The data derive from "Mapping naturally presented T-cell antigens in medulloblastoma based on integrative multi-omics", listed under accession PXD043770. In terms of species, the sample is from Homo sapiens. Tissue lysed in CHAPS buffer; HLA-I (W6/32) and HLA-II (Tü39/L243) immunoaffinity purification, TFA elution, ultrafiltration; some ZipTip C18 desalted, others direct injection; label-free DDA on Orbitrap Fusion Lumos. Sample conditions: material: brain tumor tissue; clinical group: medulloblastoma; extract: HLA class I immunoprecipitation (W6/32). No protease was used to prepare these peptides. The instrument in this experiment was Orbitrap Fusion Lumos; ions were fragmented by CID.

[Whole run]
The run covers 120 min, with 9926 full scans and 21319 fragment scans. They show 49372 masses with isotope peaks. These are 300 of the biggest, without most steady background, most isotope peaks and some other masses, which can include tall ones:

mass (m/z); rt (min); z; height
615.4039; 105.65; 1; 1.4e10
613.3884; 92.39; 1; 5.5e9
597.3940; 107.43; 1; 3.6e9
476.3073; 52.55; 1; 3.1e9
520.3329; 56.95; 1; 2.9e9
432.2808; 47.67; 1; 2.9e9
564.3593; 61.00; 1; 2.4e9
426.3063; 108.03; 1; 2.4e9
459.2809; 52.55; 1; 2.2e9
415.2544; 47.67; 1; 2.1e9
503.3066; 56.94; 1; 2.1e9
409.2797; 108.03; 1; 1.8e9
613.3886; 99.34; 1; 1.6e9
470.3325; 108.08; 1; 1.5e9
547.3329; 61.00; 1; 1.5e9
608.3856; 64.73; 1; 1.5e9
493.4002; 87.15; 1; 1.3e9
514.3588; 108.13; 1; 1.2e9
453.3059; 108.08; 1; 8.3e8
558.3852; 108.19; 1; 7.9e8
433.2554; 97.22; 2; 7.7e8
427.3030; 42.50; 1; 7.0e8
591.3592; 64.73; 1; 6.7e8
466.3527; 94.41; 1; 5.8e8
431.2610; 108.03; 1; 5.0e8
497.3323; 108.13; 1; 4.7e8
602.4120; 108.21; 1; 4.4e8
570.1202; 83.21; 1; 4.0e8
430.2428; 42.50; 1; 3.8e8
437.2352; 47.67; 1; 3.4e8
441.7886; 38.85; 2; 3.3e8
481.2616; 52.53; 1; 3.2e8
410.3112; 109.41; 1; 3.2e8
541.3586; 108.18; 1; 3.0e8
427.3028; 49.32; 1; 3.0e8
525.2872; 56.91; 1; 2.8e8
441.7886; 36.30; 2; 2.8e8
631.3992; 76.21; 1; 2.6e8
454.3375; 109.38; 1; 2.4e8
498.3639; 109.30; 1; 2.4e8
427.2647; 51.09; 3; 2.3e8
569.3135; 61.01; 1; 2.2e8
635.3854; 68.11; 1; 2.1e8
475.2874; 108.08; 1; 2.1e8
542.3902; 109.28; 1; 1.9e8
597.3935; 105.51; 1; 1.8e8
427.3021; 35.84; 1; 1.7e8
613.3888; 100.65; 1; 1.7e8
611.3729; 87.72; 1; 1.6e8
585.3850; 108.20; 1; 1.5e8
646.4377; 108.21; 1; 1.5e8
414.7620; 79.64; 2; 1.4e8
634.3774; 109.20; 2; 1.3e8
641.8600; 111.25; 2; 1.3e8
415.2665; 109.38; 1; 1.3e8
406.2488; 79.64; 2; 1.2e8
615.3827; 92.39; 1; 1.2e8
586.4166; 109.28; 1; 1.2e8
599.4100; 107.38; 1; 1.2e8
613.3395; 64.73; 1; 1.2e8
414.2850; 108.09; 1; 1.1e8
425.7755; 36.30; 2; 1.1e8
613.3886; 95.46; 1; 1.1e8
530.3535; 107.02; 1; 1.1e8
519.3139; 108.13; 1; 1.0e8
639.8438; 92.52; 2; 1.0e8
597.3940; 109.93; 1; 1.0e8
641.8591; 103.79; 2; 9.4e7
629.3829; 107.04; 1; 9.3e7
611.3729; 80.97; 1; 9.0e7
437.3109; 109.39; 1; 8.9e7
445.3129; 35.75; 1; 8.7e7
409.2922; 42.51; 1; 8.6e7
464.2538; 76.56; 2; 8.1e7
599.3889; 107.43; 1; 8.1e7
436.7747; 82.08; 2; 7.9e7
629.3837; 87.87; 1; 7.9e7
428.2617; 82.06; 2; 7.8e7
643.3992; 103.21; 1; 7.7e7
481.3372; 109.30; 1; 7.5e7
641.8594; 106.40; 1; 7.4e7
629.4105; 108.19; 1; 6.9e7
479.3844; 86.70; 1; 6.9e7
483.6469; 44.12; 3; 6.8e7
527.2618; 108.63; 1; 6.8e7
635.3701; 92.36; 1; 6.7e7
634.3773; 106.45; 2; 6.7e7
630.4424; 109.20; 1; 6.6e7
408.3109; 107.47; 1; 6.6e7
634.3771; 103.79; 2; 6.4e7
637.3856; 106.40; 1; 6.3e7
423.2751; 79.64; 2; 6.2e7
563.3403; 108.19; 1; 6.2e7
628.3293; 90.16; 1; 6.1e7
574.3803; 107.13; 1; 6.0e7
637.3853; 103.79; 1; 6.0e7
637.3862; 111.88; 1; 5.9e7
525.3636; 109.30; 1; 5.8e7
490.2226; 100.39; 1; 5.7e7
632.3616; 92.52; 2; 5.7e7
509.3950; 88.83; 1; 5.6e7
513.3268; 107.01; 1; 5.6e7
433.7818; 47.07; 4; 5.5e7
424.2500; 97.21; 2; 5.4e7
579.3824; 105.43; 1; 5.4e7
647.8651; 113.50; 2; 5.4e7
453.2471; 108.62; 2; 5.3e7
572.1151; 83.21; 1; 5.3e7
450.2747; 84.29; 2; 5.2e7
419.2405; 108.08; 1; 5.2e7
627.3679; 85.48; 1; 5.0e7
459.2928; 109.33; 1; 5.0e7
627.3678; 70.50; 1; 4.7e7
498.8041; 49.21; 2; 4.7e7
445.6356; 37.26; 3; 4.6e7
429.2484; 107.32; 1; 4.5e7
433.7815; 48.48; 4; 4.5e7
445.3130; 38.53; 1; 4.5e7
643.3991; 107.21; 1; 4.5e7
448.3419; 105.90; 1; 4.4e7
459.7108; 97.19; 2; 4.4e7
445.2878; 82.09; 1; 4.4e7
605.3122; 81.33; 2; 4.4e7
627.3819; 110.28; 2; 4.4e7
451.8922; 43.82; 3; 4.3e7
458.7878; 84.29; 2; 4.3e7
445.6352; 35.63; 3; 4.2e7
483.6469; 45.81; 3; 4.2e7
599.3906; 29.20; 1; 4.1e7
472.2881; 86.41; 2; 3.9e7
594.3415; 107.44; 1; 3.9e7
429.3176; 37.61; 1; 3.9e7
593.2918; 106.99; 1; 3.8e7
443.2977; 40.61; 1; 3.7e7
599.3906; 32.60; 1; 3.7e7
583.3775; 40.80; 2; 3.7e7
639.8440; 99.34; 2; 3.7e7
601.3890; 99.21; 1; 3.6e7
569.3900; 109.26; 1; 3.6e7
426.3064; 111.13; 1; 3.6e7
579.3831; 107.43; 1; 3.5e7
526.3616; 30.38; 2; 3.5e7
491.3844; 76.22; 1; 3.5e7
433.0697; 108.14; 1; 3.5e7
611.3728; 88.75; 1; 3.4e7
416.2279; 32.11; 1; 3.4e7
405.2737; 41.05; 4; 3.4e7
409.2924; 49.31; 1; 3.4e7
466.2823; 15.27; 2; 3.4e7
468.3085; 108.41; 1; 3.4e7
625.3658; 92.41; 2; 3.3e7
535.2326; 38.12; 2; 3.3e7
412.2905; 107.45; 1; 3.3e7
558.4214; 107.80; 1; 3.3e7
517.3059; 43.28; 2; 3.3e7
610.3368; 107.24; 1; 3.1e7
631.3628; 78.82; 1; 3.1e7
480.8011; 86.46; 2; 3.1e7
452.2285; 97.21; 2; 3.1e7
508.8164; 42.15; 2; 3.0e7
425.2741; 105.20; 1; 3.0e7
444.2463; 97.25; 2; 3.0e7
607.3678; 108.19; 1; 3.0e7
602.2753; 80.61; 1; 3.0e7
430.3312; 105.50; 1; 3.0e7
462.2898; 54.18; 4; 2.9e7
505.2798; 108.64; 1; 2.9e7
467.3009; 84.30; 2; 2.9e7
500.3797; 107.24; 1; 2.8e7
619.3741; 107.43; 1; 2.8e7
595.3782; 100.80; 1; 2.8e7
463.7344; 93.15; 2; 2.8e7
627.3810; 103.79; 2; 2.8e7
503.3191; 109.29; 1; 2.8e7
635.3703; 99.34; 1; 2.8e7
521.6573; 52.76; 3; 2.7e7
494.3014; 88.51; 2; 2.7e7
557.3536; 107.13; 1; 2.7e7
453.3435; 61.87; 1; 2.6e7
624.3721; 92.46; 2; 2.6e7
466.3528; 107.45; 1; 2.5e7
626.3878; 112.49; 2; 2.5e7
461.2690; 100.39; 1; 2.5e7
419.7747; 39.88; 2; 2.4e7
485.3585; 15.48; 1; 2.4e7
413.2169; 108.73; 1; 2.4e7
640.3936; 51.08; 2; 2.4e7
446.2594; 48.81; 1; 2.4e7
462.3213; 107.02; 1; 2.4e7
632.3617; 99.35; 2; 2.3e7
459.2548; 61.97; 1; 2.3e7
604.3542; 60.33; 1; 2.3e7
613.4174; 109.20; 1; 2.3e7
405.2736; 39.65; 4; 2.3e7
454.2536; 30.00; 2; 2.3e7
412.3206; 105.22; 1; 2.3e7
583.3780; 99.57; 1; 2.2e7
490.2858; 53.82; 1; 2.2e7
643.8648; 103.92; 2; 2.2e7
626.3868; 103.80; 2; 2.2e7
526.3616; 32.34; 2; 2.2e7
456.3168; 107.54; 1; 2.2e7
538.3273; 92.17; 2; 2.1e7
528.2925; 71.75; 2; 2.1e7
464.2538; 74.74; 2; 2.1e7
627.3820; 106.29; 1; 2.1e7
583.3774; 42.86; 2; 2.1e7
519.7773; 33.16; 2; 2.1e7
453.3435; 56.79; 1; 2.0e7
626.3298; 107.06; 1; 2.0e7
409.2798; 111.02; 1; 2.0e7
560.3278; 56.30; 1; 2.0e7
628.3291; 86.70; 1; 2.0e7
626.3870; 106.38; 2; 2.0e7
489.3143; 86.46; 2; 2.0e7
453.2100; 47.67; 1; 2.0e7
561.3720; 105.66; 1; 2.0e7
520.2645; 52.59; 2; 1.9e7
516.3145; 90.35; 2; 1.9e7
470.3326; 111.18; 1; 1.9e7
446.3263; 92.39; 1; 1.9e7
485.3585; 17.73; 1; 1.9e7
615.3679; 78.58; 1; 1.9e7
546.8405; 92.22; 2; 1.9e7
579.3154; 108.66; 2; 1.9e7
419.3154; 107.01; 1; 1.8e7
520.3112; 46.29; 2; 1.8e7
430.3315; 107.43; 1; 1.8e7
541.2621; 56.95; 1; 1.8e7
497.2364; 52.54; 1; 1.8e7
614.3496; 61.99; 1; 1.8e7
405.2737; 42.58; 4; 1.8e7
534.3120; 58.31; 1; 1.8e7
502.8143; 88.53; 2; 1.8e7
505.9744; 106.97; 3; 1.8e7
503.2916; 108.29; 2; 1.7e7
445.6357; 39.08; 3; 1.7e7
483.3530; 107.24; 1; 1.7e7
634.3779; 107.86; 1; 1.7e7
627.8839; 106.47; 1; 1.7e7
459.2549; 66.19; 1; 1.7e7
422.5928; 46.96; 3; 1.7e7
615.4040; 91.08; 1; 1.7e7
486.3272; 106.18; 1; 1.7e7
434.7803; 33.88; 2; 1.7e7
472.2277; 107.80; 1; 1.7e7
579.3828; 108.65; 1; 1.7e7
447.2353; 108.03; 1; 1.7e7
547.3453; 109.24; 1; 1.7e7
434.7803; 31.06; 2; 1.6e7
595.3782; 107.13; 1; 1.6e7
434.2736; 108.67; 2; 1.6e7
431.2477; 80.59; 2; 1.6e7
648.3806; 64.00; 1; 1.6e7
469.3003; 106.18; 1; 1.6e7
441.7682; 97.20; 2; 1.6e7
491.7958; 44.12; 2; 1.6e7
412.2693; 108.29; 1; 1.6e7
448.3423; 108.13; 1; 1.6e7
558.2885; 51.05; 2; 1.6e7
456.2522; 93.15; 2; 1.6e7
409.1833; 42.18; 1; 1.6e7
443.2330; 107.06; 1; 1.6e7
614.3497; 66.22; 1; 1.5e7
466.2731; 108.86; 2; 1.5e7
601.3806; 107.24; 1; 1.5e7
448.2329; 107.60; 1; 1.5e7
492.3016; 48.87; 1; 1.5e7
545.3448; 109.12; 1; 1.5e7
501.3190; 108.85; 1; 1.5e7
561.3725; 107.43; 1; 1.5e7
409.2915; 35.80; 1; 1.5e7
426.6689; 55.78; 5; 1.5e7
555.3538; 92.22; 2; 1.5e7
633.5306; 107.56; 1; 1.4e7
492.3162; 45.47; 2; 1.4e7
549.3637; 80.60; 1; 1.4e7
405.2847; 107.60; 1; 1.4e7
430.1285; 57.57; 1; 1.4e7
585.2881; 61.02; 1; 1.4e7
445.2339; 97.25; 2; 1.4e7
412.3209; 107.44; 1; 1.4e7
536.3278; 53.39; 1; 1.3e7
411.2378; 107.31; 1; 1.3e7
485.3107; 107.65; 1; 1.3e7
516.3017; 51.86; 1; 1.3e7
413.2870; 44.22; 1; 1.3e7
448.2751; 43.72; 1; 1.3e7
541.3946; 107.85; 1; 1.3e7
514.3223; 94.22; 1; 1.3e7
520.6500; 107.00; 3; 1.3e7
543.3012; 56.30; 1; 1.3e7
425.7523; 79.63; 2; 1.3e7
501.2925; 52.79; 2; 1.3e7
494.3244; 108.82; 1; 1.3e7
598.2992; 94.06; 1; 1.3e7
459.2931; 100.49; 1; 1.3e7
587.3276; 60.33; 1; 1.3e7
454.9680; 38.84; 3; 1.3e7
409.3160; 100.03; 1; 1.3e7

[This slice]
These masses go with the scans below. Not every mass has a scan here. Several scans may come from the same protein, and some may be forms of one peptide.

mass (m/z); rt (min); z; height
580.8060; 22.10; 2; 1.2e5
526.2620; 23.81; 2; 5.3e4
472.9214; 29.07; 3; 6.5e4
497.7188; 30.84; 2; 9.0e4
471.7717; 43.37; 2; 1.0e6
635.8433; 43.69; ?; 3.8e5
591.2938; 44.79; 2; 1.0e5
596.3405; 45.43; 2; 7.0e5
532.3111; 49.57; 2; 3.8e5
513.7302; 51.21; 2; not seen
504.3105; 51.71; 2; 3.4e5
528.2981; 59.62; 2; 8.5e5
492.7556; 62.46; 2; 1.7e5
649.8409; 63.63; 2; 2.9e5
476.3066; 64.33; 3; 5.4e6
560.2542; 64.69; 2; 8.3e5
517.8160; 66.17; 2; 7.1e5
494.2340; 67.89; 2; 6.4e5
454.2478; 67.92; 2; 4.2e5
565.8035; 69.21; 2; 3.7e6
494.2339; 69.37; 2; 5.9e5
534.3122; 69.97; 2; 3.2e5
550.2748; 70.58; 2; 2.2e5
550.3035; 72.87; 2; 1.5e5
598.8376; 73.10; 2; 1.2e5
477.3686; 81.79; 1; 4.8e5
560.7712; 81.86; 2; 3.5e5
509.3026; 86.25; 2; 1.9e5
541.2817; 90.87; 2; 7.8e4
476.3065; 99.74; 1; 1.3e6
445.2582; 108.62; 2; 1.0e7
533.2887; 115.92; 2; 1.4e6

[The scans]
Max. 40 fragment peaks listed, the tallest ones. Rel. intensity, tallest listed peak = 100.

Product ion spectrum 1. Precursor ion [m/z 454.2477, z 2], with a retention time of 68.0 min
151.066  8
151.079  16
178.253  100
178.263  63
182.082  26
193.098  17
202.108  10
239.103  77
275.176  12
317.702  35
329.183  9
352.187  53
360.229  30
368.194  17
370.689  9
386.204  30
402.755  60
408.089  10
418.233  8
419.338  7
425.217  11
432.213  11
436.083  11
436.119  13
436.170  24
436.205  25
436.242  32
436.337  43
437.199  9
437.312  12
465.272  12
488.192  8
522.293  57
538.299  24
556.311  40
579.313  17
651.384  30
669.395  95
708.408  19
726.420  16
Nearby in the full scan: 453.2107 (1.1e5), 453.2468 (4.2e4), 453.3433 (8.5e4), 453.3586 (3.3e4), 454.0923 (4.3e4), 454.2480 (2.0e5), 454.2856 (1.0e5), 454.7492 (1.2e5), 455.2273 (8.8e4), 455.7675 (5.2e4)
Explained peaks:
182.082,y1
239.103,y2
352.187,y3
465.272,y4
522.293,y5
579.313,y6
329.183,b4
386.204,b5
556.311,b7
669.395,b8
726.420,b9
368.194,b5-H2O
425.217,b6-H2O
538.299,b7-H2O
651.384,b8-H2O
708.408,b9-H2O
Top candidate: GLGTGGILGY
Confidence: 99%
Other contenders: none found
Protein: Store-operated calcium entry-associated regulatory factor (SARAF, Q96BY9)

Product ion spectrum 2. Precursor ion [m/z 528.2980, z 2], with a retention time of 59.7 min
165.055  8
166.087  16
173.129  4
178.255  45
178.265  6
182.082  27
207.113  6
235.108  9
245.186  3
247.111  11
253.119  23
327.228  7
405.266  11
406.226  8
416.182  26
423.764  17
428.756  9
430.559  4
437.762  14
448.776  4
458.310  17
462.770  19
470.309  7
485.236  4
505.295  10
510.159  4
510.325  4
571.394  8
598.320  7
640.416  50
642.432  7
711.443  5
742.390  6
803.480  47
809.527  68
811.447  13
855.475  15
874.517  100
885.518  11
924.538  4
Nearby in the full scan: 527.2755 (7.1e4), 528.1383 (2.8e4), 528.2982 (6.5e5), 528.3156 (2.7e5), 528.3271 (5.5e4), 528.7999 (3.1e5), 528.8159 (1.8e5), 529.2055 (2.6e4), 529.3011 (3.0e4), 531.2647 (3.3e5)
Explained peaks:
182.082,y1
253.119,y2
416.182,y3
742.390,y6
855.475,y7
470.309,b4
640.416,b6
803.480,b7
874.517,b8
437.762,b8++
235.108,y2-H2O
428.756,b8-H2O++
173.129,a2
Top candidate: SLLRGIYAY
Confidence: 99%
Other contenders: none found
Protein: Eukaryotic initiation factor 4A-I (EIF4A1, P60842) (or a close relative)

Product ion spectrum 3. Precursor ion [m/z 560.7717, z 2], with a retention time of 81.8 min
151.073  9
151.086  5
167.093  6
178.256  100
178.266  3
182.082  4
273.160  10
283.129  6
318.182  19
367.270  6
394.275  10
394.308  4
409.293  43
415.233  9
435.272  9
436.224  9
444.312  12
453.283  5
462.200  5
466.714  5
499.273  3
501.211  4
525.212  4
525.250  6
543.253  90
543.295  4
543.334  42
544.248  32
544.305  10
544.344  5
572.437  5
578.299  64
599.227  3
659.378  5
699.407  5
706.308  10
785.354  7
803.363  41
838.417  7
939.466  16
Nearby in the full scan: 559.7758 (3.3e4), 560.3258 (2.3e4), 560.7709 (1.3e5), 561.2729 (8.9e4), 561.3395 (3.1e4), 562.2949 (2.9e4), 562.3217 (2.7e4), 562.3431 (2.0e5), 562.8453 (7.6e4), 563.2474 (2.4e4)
Explained peaks:
182.082,y1
283.129,y2
543.253,y4
706.308,y5
803.363,y6
318.182,b3
415.233,b4
578.299,b5
838.417,b7
939.466,b8
785.354,y6-H2O
Top candidate: GLFPYPYTY
Confidence: 99%
Other contenders: none found
Protein: T-box transcription factor TBX2 (TBX2, Q13207)

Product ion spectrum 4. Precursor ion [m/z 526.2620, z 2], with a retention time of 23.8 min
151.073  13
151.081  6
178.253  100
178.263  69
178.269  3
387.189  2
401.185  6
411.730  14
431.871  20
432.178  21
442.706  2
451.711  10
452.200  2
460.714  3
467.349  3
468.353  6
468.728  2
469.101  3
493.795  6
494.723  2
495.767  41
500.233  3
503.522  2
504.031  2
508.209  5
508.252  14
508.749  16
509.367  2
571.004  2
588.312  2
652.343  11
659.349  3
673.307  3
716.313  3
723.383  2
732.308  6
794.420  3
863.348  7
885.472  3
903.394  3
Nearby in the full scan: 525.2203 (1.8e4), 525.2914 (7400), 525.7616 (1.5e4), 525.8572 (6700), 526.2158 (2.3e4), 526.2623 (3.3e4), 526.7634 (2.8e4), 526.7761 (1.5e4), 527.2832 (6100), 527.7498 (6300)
Explained peaks:
652.343,y6
723.383,y7
794.420,y8
460.714,b9++
673.307,b7-H2O
401.185,b8-H2O++
903.394,b9-NH3
451.711,b9-H2O++
452.200,b9-NH3++
Top candidate: QEAAGPHQTL
Confidence: 90%
Other contenders: none found
Protein: Zinc finger and SCAN domain-containing protein 18 (ZSCAN18, Q8TBC5)

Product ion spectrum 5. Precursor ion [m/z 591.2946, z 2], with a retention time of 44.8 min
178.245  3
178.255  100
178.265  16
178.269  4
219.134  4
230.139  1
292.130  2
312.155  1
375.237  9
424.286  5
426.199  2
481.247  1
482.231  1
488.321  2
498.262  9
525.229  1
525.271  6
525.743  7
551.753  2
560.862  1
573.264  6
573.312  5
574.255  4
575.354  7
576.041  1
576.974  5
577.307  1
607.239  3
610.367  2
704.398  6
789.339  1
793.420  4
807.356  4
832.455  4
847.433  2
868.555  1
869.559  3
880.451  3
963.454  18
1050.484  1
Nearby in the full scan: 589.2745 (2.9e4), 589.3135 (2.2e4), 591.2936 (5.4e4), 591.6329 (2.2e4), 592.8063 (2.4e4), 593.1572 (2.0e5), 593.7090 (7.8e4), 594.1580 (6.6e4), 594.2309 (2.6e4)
Explained peaks:
219.134,y2
375.237,y3
488.321,y4
575.354,y5
704.398,y6
832.455,y7
498.262,y8++
607.239,b5
807.356,b7
963.454,b8
482.231,b8++
1050.484,b9
525.743,b9++
789.339,b7-H2O
Top candidate: GEYQESLRSL
Confidence: 99%
Other contenders: none found
Protein: Nestin (NES, P48681)

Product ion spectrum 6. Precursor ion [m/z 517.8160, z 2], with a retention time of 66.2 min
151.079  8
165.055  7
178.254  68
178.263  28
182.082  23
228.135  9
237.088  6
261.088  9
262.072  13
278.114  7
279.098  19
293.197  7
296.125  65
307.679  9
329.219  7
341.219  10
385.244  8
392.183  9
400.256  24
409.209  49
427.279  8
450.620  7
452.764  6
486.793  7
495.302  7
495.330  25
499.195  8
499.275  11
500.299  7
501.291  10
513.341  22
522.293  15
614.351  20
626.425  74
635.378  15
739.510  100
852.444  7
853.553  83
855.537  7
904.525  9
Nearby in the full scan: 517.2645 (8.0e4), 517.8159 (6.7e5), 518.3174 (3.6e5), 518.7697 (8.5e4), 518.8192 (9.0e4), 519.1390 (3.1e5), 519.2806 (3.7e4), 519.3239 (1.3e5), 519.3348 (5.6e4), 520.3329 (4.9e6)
Explained peaks:
182.082,y1
296.125,y2
409.209,y3
522.293,y4
635.378,y5
329.219,b3
400.256,b4
513.341,b5
626.425,b6
739.510,b7
853.553,b8
427.279,b8++
278.114,y2-H2O
279.098,y2-NH3
392.183,y3-NH3
495.330,b5-H2O
228.135,int(LN)
341.219,int(LLN)
385.244,int(SLAL)
Top candidate: KSLALLLNY
Confidence: 99%
Other contenders: none found
Protein: Mortality factor 4-like protein 1 (MORF4L1, Q9UBU8)

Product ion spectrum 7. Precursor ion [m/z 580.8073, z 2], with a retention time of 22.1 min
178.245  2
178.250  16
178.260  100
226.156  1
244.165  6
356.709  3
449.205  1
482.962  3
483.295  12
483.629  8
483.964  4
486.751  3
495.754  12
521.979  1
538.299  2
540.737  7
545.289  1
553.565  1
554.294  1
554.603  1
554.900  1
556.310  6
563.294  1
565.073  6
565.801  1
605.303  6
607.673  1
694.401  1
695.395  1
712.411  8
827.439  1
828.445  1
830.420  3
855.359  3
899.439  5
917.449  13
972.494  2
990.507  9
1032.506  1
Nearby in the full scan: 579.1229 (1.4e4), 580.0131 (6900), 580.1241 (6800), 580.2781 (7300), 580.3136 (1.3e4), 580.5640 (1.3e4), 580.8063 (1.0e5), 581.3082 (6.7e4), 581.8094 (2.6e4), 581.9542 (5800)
Explained peaks:
244.165,y2
556.310,y6
712.411,y7
356.709,y7++
827.439,y8
990.507,y9
495.754,y9++
545.289,y10++
449.205,b4
605.303,b5
830.420,b8
917.449,b9
226.156,y2-H2O
538.299,y6-H2O
694.401,y7-H2O
972.494,y9-H2O
486.751,y9-H2O++
899.439,b9-H2O
828.445,y8 isotope
Top candidate: AVYDRPGASPK
Confidence: 99%
Other contenders: none found
Protein: Nuclear pore complex protein Nup160 (NUP160, Q12769)

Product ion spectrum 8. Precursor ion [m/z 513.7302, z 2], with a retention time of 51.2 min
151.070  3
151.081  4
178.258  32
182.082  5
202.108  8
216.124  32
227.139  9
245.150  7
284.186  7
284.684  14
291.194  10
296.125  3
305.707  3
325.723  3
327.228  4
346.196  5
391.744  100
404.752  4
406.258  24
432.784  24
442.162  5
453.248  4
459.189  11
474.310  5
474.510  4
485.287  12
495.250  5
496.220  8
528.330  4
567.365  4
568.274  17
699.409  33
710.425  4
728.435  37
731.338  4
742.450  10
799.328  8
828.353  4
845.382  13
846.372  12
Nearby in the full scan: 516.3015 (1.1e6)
Explained peaks:
182.082,y1
296.125,y2
459.189,y3
799.328,y7
453.248,b5
568.274,b6
731.338,b7
845.382,b8
442.162,y3-NH3
828.353,b8-NH3
Top candidate: NIGPADYNY
Confidence: 90%
Other contenders: none found
Protein: Kinesin-like protein KIF3A (KIF3A, Q9Y496)

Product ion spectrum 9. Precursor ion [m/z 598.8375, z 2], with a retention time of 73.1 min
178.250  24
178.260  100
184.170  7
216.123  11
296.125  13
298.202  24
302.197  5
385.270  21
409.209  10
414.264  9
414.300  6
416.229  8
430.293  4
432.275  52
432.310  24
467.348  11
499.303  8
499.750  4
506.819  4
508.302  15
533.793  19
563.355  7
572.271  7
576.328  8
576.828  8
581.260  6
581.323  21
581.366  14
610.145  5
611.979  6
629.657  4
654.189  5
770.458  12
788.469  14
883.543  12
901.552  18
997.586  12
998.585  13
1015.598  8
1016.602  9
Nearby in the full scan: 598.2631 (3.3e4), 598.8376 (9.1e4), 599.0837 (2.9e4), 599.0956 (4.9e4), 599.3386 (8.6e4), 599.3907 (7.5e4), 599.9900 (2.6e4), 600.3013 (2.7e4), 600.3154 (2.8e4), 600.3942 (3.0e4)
Explained peaks:
296.125,y2
409.209,y3
572.271,y4
788.469,b6
901.552,b7
1015.598,b8
508.302,b8++
770.458,b6-H2O
883.543,b7-H2O
997.586,b8-H2O
998.585,b8-H2O isotope
1016.602,b8 isotope
Top candidate: ELLRLYLNY
Confidence: 99%
Other contenders: none found
Protein: Nuclear pore complex protein Nup160 (NUP160, Q12769)

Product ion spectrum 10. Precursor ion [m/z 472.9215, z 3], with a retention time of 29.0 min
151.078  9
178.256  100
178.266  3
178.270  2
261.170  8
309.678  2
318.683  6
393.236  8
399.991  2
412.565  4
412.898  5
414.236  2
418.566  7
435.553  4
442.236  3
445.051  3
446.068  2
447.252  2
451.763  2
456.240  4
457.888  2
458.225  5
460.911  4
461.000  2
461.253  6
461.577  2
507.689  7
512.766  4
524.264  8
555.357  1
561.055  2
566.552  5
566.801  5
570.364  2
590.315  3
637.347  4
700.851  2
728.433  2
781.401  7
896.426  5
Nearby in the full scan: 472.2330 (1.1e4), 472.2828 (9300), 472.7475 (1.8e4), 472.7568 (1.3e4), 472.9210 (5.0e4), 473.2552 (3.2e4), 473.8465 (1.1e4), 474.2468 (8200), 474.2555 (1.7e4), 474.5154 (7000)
Explained peaks:
524.264,y3
637.347,y4
781.401,y6
896.426,y7
512.766,y8++
393.236,b3
261.170,b4++
318.683,b5++
447.252,b8++
309.678,b5-H2O++
Top candidate: RVHKDGSLWRY
Confidence: 99%
Other contenders: none found
Protein: Patatin-like phospholipase domain-containing protein 6 (PNPLA6, Q8IY17)

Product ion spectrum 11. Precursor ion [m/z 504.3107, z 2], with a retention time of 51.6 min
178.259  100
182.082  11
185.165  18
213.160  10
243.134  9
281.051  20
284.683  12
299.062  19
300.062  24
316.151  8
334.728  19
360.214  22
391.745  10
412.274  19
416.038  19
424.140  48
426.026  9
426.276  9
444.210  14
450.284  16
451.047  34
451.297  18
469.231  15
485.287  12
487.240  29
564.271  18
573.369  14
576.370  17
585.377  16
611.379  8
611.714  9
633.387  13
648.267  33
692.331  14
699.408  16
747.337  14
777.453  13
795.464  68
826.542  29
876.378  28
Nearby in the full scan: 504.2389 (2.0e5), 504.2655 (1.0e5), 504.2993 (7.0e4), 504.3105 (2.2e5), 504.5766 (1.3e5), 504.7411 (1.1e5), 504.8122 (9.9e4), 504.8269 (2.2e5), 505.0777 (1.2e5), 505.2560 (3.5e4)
Explained peaks:
182.082,y1
795.464,y7
213.160,b2
826.542,b8
777.453,y7-H2O
185.165,a2
Top candidate: VIGTTKLLY
Confidence: 90%
Other contenders: none found
Protein: Adenylate cyclase type 9 (ADCY9, O60503)
Probably mixed in: SEVQGM[Oxidation]VEL/2 at m/z 504.24, with b3 316.151, y3 360.214, b4 444.210, y5 564.271, b6 648.267, y6 692.331, b7 747.337, b8 876.378

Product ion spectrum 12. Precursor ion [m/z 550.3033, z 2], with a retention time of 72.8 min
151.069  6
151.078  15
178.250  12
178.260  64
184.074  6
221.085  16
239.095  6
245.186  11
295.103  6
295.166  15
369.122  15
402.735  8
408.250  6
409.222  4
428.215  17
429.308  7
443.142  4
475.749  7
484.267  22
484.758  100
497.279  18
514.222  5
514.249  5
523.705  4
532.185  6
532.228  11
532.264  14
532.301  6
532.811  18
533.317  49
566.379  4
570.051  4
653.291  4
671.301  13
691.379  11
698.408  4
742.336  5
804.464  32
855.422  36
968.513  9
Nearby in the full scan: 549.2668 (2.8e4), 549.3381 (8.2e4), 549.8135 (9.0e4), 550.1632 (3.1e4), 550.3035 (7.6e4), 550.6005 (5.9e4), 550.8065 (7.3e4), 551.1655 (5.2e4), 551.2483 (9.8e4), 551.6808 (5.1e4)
Explained peaks:
245.186,y2
429.308,y4
671.301,b6
742.336,b7
855.422,b8
968.513,b9
653.291,b6-H2O
Top candidate: QEIDGQALLL
Confidence: 45%
Other contenders: VDEQQAALLI (35%); APSGTEAGALLL (5%)
Another sequence also explains some of the peaks.
Protein: Polyhomeotic-like protein 2 (PHC2, Q8IXK0) (or a close relative), if the peptide is right

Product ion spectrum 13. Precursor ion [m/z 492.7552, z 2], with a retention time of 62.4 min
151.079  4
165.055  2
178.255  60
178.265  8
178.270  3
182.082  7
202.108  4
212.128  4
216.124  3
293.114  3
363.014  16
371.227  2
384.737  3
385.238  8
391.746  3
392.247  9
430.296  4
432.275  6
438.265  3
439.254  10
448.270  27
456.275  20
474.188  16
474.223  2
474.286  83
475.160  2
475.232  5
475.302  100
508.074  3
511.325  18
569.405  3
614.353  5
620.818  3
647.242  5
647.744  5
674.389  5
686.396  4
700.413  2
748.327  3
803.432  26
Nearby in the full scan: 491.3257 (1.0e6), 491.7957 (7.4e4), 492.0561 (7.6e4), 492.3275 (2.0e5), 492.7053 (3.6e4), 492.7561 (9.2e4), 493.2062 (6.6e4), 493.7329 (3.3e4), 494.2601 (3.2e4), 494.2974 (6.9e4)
Explained peaks:
182.082,y1
474.188,y3
511.325,b6
674.389,b7
803.432,b8
293.114,y2-H2O
Top candidate: AVLGGIYEY
Confidence: 35%
Other contenders: VLAGGLYEY (30%)
Another sequence also explains some of the peaks.

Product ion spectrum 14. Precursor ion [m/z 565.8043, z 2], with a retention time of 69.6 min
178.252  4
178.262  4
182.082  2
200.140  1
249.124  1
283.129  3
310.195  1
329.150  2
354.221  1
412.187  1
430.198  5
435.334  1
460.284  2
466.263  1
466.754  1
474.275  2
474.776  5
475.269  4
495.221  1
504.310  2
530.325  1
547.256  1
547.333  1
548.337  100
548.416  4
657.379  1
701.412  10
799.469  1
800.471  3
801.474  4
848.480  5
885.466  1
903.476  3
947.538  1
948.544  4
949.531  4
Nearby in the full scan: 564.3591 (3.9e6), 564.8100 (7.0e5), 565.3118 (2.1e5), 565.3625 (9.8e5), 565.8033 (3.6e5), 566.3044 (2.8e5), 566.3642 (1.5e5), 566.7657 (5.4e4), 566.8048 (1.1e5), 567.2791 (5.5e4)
Explained peaks:
182.082,y1
283.129,y2
430.198,y3
903.476,y7
701.412,b6
848.480,b7
949.531,b8
475.269,b8++
412.187,y3-H2O
885.466,y7-H2O
466.263,b8-H2O++
466.754,b8-NH3++
200.140,a2
Top candidate: NLARFVFTY
Confidence: 99%
Other contenders: none found
Protein: Peroxisomal membrane protein 4 (PXMP4, Q9Y6I8)

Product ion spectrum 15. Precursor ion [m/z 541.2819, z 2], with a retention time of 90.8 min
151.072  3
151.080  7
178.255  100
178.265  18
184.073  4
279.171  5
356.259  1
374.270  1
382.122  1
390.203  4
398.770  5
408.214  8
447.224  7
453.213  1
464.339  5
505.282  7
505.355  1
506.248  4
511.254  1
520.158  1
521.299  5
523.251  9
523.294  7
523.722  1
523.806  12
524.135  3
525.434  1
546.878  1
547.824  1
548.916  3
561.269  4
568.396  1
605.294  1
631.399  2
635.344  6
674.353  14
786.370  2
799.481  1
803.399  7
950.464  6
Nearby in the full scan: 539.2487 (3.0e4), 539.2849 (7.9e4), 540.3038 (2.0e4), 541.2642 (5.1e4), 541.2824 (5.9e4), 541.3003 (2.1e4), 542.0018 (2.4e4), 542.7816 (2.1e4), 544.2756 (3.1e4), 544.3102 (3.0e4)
Explained peaks:
279.171,y2
408.214,y3
521.299,y4
635.344,y5
447.224,b4
561.269,b5
674.353,b6
803.399,b7
950.464,b8
390.203,y3-H2O
786.370,b7-NH3
Top candidate: AEFVNLEFL
Confidence: 99%
Other contenders: none found
Protein: Acidic leucine-rich nuclear phosphoprotein 32 family member B (ANP32B, Q92688)

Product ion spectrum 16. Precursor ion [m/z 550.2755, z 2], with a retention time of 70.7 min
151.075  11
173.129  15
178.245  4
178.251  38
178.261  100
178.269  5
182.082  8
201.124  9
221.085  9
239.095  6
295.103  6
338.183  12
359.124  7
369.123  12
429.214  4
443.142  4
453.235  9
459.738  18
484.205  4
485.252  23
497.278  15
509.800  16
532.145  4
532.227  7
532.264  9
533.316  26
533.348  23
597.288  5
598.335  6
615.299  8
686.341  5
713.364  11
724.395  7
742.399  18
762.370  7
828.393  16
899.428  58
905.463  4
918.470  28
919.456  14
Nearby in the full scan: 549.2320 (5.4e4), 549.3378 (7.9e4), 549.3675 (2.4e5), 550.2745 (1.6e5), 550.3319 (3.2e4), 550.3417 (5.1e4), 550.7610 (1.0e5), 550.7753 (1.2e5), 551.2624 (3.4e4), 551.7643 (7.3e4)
Explained peaks:
182.082,y1
338.183,y2
485.252,y3
598.335,y4
713.364,y5
828.393,y6
899.428,y7
201.124,b2
615.299,b6
762.370,b7
918.470,b8
459.738,b8++
484.205,b5-H2O
597.288,b6-H2O
173.129,a2
Top candidate: SLADDLFRY
Confidence: 99%
Other contenders: none found
Protein: Nibrin (NBN, O60934)

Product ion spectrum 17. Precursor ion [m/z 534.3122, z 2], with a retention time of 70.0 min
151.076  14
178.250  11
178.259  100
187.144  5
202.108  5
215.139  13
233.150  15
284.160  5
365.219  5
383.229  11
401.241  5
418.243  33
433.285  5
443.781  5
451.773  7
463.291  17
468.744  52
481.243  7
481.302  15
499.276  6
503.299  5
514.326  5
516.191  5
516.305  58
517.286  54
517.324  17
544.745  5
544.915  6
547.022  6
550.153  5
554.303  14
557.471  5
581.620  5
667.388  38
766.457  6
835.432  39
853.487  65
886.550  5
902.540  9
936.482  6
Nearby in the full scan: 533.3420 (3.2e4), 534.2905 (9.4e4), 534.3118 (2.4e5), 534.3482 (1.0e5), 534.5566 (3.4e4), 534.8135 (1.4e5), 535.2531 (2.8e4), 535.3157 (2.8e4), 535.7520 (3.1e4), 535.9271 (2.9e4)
Explained peaks:
554.303,y4
667.388,y5
766.457,y6
853.487,y7
215.139,b2
401.241,b4
514.326,b5
902.540,b8
451.773,b8++
418.243,y7-H2O++
284.160,b3-H2O
383.229,b4-H2O
187.144,a2
Top candidate: ITSVIKLM[Oxidation]F
Confidence: 99%
Other contenders: none found
Protein: Saccharopine dehydrogenase-like oxidoreductase (SCCPDH, Q8NBX0)

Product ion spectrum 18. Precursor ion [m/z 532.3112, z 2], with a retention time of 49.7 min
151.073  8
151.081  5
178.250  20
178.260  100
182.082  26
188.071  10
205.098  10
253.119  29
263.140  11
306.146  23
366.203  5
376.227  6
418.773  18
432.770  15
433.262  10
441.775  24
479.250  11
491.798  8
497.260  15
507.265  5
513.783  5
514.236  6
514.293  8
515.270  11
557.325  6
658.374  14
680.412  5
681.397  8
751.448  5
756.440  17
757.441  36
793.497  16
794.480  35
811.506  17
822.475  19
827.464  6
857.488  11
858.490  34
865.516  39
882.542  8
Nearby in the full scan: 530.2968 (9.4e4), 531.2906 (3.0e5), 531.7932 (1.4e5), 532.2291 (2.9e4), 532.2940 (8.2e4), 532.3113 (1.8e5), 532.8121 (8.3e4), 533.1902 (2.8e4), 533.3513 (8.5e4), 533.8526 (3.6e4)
Explained peaks:
182.082,y1
253.119,y2
366.203,y3
822.475,y7
811.506,b7
882.542,b8
441.775,b8++
680.412,b6-H2O
681.397,b6-NH3
793.497,b7-H2O
794.480,b7-NH3
865.516,b8-NH3
432.770,b8-H2O++
433.262,b8-NH3++
Top candidate: QLSKQLLAY
Confidence: 99%
Other contenders: none found
Protein: DCC-interacting protein 13-beta (APPL2, Q8NEU8)

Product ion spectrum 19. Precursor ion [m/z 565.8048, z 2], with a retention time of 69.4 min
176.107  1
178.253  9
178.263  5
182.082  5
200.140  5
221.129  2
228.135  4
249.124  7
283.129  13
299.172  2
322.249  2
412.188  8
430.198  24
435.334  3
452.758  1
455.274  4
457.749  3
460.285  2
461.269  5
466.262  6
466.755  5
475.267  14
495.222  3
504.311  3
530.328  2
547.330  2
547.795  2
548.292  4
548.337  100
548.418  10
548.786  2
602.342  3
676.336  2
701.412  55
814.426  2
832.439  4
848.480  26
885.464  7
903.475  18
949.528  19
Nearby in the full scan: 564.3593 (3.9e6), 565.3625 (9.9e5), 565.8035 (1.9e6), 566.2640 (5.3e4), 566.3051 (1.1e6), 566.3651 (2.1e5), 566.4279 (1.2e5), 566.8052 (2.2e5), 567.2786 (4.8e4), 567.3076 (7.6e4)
The same precursor as scan 14 and at about the same time. Recurring here: scan 14's b6, b7, b8, b8++, y1, y2, y3 and y7.
Explained peaks:
182.082,y1
283.129,y2
430.198,y3
676.336,y5
832.439,y6
903.475,y7
228.135,b2
299.172,b3
455.274,b4
602.342,b5
701.412,b6
848.480,b7
949.528,b8
475.267,b8++
412.188,y3-H2O
814.426,y6-H2O
885.464,y7-H2O
466.262,b8-H2O++
466.755,b8-NH3++
200.140,a2
221.129,int(FT-CO)
249.124,int(FT)
Top candidate: NLARFVFTY
Confidence: 99%
Other contenders: none found
Protein: Peroxisomal membrane protein 4 (PXMP4, Q9Y6I8)

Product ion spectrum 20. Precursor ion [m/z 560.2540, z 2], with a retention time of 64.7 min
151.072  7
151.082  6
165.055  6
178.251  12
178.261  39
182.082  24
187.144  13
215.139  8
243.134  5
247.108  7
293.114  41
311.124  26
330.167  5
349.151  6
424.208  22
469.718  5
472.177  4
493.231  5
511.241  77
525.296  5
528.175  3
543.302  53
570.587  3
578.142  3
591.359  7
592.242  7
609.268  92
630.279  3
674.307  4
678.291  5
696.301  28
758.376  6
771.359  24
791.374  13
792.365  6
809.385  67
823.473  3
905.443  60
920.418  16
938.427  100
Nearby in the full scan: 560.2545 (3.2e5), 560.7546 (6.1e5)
Explained peaks:
182.082,y1
311.124,y2
424.208,y3
511.241,y4
674.307,y5
771.359,y6
349.151,b3
609.268,b5
696.301,b6
809.385,b7
938.427,b8
293.114,y2-H2O
493.231,y4-H2O
592.242,b5-NH3
678.291,b6-H2O
791.374,b7-H2O
792.365,b7-NH3
920.418,b8-H2O
243.134,int(IE)
330.167,int(SIE)
Top candidate: FSNPYSIEY
Confidence: 99%
Other contenders: none found
Protein: Interferon-induced protein with tetratricopeptide repeats 3 (IFIT3, O14879)
Probably mixed in: TLFKIGYDY/2 at m/z 560.29, with b2 215.139, y5 630.279, y6 758.376, b7 823.473, y7 905.443

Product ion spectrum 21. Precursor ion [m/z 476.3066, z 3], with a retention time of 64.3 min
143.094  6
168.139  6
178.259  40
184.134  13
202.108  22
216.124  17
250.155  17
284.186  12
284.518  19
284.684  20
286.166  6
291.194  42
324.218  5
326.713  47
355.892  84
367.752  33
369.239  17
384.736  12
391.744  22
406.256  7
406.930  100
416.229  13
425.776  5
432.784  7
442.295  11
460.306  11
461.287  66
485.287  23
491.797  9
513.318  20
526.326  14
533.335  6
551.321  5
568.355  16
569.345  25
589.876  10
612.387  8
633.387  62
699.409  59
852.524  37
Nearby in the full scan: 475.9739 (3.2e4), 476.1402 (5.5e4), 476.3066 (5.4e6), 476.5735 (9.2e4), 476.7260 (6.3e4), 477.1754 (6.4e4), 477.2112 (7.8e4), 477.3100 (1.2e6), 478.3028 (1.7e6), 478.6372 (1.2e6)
Explained peaks: none made
Top candidate: not identified

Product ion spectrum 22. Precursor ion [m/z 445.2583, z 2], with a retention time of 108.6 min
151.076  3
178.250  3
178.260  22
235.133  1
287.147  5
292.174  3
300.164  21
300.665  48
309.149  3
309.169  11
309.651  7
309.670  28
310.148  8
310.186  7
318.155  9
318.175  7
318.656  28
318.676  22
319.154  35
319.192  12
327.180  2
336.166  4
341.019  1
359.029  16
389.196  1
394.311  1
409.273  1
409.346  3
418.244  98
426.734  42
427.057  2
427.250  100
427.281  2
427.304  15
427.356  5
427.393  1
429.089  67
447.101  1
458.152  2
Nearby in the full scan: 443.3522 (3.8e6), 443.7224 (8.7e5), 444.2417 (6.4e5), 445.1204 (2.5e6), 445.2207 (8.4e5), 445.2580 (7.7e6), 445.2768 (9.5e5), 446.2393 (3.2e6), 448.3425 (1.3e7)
Explained peaks: none made
Top candidate: no reliable match

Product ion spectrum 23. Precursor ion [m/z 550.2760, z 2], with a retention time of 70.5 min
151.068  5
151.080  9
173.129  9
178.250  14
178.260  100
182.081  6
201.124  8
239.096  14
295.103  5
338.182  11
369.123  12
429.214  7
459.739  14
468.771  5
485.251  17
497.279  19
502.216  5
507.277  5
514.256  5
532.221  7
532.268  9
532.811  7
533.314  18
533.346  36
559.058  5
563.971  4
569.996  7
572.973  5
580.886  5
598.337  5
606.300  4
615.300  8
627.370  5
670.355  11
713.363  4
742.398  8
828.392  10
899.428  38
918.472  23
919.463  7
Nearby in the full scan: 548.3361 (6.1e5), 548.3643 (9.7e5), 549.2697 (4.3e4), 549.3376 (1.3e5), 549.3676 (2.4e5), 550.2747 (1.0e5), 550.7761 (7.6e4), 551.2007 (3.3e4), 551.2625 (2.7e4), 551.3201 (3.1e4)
The same precursor as scan 16 and at about the same time. Shared peaks include scan 16's b8++, y1, y2, y3, y4, y5, y6 and y7.
Explained peaks:
182.081,y1
338.182,y2
485.251,y3
598.337,y4
713.363,y5
828.392,y6
899.428,y7
201.124,b2
502.216,b5
615.300,b6
918.472,b8
459.739,b8++
173.129,a2
Top candidate: SLADDLFRY
Confidence: 99%
Other contenders: none found
Protein: Nibrin (NBN, O60934)

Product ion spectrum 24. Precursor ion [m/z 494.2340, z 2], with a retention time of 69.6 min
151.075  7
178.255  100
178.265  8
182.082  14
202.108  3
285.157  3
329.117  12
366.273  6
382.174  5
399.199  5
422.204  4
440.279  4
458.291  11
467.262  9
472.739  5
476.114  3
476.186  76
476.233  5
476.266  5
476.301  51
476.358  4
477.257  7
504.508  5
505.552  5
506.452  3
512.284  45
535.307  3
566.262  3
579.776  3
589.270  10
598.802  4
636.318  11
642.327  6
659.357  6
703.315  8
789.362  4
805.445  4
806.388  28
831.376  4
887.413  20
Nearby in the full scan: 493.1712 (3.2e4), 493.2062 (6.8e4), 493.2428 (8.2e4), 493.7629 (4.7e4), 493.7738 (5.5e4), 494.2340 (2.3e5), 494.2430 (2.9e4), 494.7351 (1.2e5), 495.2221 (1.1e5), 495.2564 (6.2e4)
Explained peaks:
182.082,y1
329.117,y2
476.186,y3
589.270,y4
703.315,y5
831.376,y7
285.157,b4
399.199,b5
512.284,b6
659.357,b7
806.388,b8
382.174,b5-NH3
642.327,b7-NH3
789.362,b8-NH3
Top candidate: GVGANIFM[Oxidation]Y
Confidence: 99%
Other contenders: none found
Protein: DmX-like protein 2 (DMXL2, Q8TDJ6)

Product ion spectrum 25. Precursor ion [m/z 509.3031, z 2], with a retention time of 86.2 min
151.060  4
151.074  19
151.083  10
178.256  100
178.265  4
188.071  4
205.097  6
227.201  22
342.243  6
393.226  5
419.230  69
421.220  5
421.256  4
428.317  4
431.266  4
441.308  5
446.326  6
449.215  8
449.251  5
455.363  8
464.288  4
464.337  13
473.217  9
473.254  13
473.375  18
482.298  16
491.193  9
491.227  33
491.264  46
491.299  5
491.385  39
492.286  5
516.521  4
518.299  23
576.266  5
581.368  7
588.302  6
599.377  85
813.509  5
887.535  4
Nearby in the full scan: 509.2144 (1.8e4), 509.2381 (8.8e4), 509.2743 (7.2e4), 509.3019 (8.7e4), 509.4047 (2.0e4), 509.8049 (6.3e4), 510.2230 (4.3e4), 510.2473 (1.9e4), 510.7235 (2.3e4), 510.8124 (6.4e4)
Explained peaks:
205.097,y1
419.230,y3
518.299,y4
599.377,b6
813.509,b8
482.298,b5-H2O
581.368,b6-H2O
Top candidate: LTSVVVTLW
Confidence: 90%
Other contenders: none found
Protein: Cyclin-dependent kinase 6 (CDK6, Q00534)

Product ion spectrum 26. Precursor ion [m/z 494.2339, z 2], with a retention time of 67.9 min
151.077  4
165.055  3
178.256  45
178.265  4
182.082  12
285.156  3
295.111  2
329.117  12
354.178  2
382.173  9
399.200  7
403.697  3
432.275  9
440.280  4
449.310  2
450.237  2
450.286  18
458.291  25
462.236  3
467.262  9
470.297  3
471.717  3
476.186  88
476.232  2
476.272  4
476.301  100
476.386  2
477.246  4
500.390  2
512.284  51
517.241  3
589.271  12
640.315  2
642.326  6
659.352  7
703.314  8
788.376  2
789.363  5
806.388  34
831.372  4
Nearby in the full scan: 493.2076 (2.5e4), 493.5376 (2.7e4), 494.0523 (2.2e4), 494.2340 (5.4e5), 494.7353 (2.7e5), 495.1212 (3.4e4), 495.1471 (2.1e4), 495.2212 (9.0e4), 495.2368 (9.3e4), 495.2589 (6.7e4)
Same precursor as scan 24, but 2 min earlier. Recurring here: that scan's b7, b8, y1, y2, y3, y4, y5 and y7.
Explained peaks:
182.082,y1
329.117,y2
476.186,y3
589.271,y4
703.314,y5
831.372,y7
285.156,b4
399.200,b5
512.284,b6
659.352,b7
806.388,b8
382.173,b5-NH3
642.326,b7-NH3
788.376,b8-H2O
789.363,b8-NH3
462.236,precursor-CH4SO++
295.111,int(FM[Oxidation])
Top candidate: GVGANIFM[Oxidation]Y
Confidence: 99%
Other contenders: none found
Protein: DmX-like protein 2 (DMXL2, Q8TDJ6)

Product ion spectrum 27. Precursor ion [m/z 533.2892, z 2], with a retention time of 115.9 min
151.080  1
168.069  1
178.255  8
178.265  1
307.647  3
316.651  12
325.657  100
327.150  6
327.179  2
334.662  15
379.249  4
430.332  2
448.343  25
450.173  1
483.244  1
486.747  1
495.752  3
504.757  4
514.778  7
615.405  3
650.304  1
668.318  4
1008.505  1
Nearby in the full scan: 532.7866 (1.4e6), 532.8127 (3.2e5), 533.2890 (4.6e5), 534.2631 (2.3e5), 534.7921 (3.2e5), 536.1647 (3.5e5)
Explained peaks: none made
Top candidate: no confident match

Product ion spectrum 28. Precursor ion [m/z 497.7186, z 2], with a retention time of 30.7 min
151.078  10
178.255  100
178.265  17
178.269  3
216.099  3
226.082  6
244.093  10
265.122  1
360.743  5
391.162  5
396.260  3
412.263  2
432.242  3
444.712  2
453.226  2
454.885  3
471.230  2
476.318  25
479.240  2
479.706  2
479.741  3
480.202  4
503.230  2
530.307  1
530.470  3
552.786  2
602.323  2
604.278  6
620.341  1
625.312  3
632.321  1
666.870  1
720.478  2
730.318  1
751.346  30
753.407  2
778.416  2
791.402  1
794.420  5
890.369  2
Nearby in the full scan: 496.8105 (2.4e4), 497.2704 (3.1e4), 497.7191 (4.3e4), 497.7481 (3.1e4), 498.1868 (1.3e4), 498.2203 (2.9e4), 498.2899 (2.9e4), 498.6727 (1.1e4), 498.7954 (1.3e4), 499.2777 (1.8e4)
Explained peaks:
265.122,y2
503.230,y4
604.278,y5
751.346,y6
244.093,b2
391.162,b3
730.318,b6
226.082,b2-H2O
216.099,a2
Top candidate: NEFTTHVM[Oxidation]
Confidence: 99%
Other contenders: none found
Protein: Pre-B-cell leukemia transcription factor 1 (PBX1, P40424) (or a close relative)

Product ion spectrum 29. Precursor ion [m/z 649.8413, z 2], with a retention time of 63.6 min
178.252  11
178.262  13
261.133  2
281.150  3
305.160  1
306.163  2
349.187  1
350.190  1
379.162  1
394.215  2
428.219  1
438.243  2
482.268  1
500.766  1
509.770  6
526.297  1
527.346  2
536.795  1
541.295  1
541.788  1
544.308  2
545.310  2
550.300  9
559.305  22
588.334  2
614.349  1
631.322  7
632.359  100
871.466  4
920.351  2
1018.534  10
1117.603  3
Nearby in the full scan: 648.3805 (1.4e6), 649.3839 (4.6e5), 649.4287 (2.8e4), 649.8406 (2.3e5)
Explained peaks:
281.150,y2
428.219,y3
871.466,b8
1018.534,b9
509.770,b9++
1117.603,b10
559.305,b10++
500.766,b9-H2O++
550.300,b10-H2O++
Top candidate: RVSVDSNLFVY
Confidence: 90%
Other contenders: none found
Protein: DmX-like protein 2 (DMXL2, Q8TDJ6)

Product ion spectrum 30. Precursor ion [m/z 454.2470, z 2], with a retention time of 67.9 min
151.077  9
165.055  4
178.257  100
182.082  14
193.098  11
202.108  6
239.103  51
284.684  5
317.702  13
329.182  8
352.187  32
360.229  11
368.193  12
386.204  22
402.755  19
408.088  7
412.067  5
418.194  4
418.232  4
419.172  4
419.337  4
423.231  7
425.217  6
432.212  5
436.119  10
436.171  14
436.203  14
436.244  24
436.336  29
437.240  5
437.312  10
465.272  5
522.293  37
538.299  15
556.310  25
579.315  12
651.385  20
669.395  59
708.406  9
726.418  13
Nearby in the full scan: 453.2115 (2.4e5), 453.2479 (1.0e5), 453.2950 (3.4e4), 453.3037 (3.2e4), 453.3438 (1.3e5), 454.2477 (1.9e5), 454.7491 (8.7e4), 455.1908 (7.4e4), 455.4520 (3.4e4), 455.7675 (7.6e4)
Same precursor as scan 1 and at about the same time. Recurring here: that scan's b8, b9, y1, y2, y3, y4, y5 and y6.
Explained peaks:
182.082,y1
239.103,y2
352.187,y3
465.272,y4
522.293,y5
579.315,y6
329.182,b4
386.204,b5
556.310,b7
669.395,b8
726.418,b9
368.193,b5-H2O
425.217,b6-H2O
538.299,b7-H2O
651.385,b8-H2O
708.406,b9-H2O
Top candidate: GLGTGGILGY
Confidence: 99%
Other contenders: none found
Protein: Store-operated calcium entry-associated regulatory factor (SARAF, Q96BY9)

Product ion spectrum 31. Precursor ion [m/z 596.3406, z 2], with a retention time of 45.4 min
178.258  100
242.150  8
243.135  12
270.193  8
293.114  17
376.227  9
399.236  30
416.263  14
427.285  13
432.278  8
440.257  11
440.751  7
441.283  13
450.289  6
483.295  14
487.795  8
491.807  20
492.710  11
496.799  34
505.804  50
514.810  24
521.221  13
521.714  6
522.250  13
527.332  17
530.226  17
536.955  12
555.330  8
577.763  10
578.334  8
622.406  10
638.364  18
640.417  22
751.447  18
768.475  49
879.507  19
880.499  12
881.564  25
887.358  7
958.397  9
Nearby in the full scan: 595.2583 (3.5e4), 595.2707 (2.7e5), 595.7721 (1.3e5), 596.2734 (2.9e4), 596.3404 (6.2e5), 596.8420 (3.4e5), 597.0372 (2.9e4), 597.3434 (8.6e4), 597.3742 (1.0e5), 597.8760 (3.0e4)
Explained peaks:
270.193,b2
399.236,b3
527.332,b4
640.417,b5
768.475,b6
881.564,b7
441.283,b7++
505.804,b8++
293.114,y2-H2O
622.406,b5-H2O
751.447,b6-NH3
376.227,b6-NH3++
432.278,b7-H2O++
496.799,b8-H2O++
242.150,int(LQ)
243.135,int(LE)
Top candidate: RLEKLQLEY
Confidence: 99%
Other contenders: none found
Protein: Ribonuclease inhibitor (RNH1, P13489)

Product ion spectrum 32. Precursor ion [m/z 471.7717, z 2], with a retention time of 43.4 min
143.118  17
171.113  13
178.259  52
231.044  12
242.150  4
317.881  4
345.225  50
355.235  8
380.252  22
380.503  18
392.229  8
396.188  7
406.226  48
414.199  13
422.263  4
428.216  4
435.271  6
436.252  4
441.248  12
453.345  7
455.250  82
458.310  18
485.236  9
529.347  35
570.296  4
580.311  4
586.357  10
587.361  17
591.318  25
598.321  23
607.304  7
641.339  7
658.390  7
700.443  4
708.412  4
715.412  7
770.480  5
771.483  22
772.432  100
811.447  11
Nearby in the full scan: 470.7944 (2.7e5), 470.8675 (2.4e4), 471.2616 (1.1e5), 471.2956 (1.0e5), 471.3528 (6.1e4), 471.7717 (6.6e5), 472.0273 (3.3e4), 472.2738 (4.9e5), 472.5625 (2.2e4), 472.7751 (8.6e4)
Explained peaks:
345.225,y3
458.310,y4
529.347,y5
658.390,y6
715.412,y7
772.432,y8
436.252,y9++
171.113,b2
414.199,b5
485.236,b6
598.321,b7
811.447,b9
406.226,b9++
396.188,b5-H2O
580.311,b7-H2O
143.118,a2
Top candidate: AVGGEALGRL
Confidence: 99%
Other contenders: none found
Protein: Hemoglobin subunit delta (HBD, P02042) (or a close relative)
Probably mixed in: AVALPLQTK/2 at m/z 470.79, with b3 242.150, b4 355.235, y5 586.357, y7 770.480

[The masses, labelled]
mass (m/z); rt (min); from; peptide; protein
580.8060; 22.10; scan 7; AVYDRPGASPK; NUP160
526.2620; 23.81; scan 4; QEAAGPHQTL; ZSCAN18
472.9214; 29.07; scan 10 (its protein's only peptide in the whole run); RVHKDGSLWRY; PNPLA6 (rests on one peptide)
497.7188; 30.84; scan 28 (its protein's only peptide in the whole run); NEFTTHVM[Oxidation]; PBX1 (or a close relative) (rests on one peptide)
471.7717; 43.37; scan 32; AVGGEALGRL; HBD (or a close relative)
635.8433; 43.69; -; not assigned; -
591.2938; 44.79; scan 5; GEYQESLRSL; NES
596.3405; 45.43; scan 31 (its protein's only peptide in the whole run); RLEKLQLEY; RNH1 (rests on one peptide)
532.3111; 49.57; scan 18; QLSKQLLAY; APPL2
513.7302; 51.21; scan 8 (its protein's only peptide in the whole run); NIGPADYNY; KIF3A (rests on one peptide)
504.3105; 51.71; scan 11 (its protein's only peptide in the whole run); VIGTTKLLY; ADCY9 (rests on one peptide)
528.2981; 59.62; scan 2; SLLRGIYAY; EIF4A1 (or a close relative)
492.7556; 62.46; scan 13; AVLGGIYEY (only a guess); -
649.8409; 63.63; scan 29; RVSVDSNLFVY; DMXL2
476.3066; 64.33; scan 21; not assigned; -
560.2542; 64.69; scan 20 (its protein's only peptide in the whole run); FSNPYSIEY; IFIT3 (rests on one peptide)
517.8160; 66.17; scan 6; KSLALLLNY; MORF4L1
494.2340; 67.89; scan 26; GVGANIFM[Oxidation]Y; DMXL2
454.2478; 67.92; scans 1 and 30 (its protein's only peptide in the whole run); GLGTGGILGY; SARAF (rests on one peptide)
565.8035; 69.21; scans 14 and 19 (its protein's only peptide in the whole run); NLARFVFTY; PXMP4 (rests on one peptide)
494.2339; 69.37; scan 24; GVGANIFM[Oxidation]Y; DMXL2
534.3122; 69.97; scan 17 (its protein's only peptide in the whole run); ITSVIKLM[Oxidation]F; SCCPDH (rests on one peptide)
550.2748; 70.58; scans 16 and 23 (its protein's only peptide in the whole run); SLADDLFRY; NBN (rests on one peptide)
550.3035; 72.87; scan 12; QEIDGQALLL (only a guess); PHC2 (or a close relative), if the peptide is right
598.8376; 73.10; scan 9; ELLRLYLNY; NUP160
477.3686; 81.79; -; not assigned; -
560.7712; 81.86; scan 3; GLFPYPYTY; TBX2
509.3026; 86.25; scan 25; LTSVVVTLW; CDK6
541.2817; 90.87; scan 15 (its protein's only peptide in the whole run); AEFVNLEFL; ANP32B (rests on one peptide)
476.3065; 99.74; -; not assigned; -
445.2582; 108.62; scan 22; not assigned; -
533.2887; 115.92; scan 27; not assigned; -

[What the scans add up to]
- Scans 7 and 9: 2 peptides of Nuclear pore complex protein Nup160 (NUP160, Q12769). These scans cover residues 1149-1159 and 1336-1344 of its 1436 residues.
- Scans 24, 26 and 29: 2 peptides of DmX-like protein 2 (DMXL2, Q8TDJ6). These scans cover residues 1138-1148 and 1186-1194 of its 3036 residues.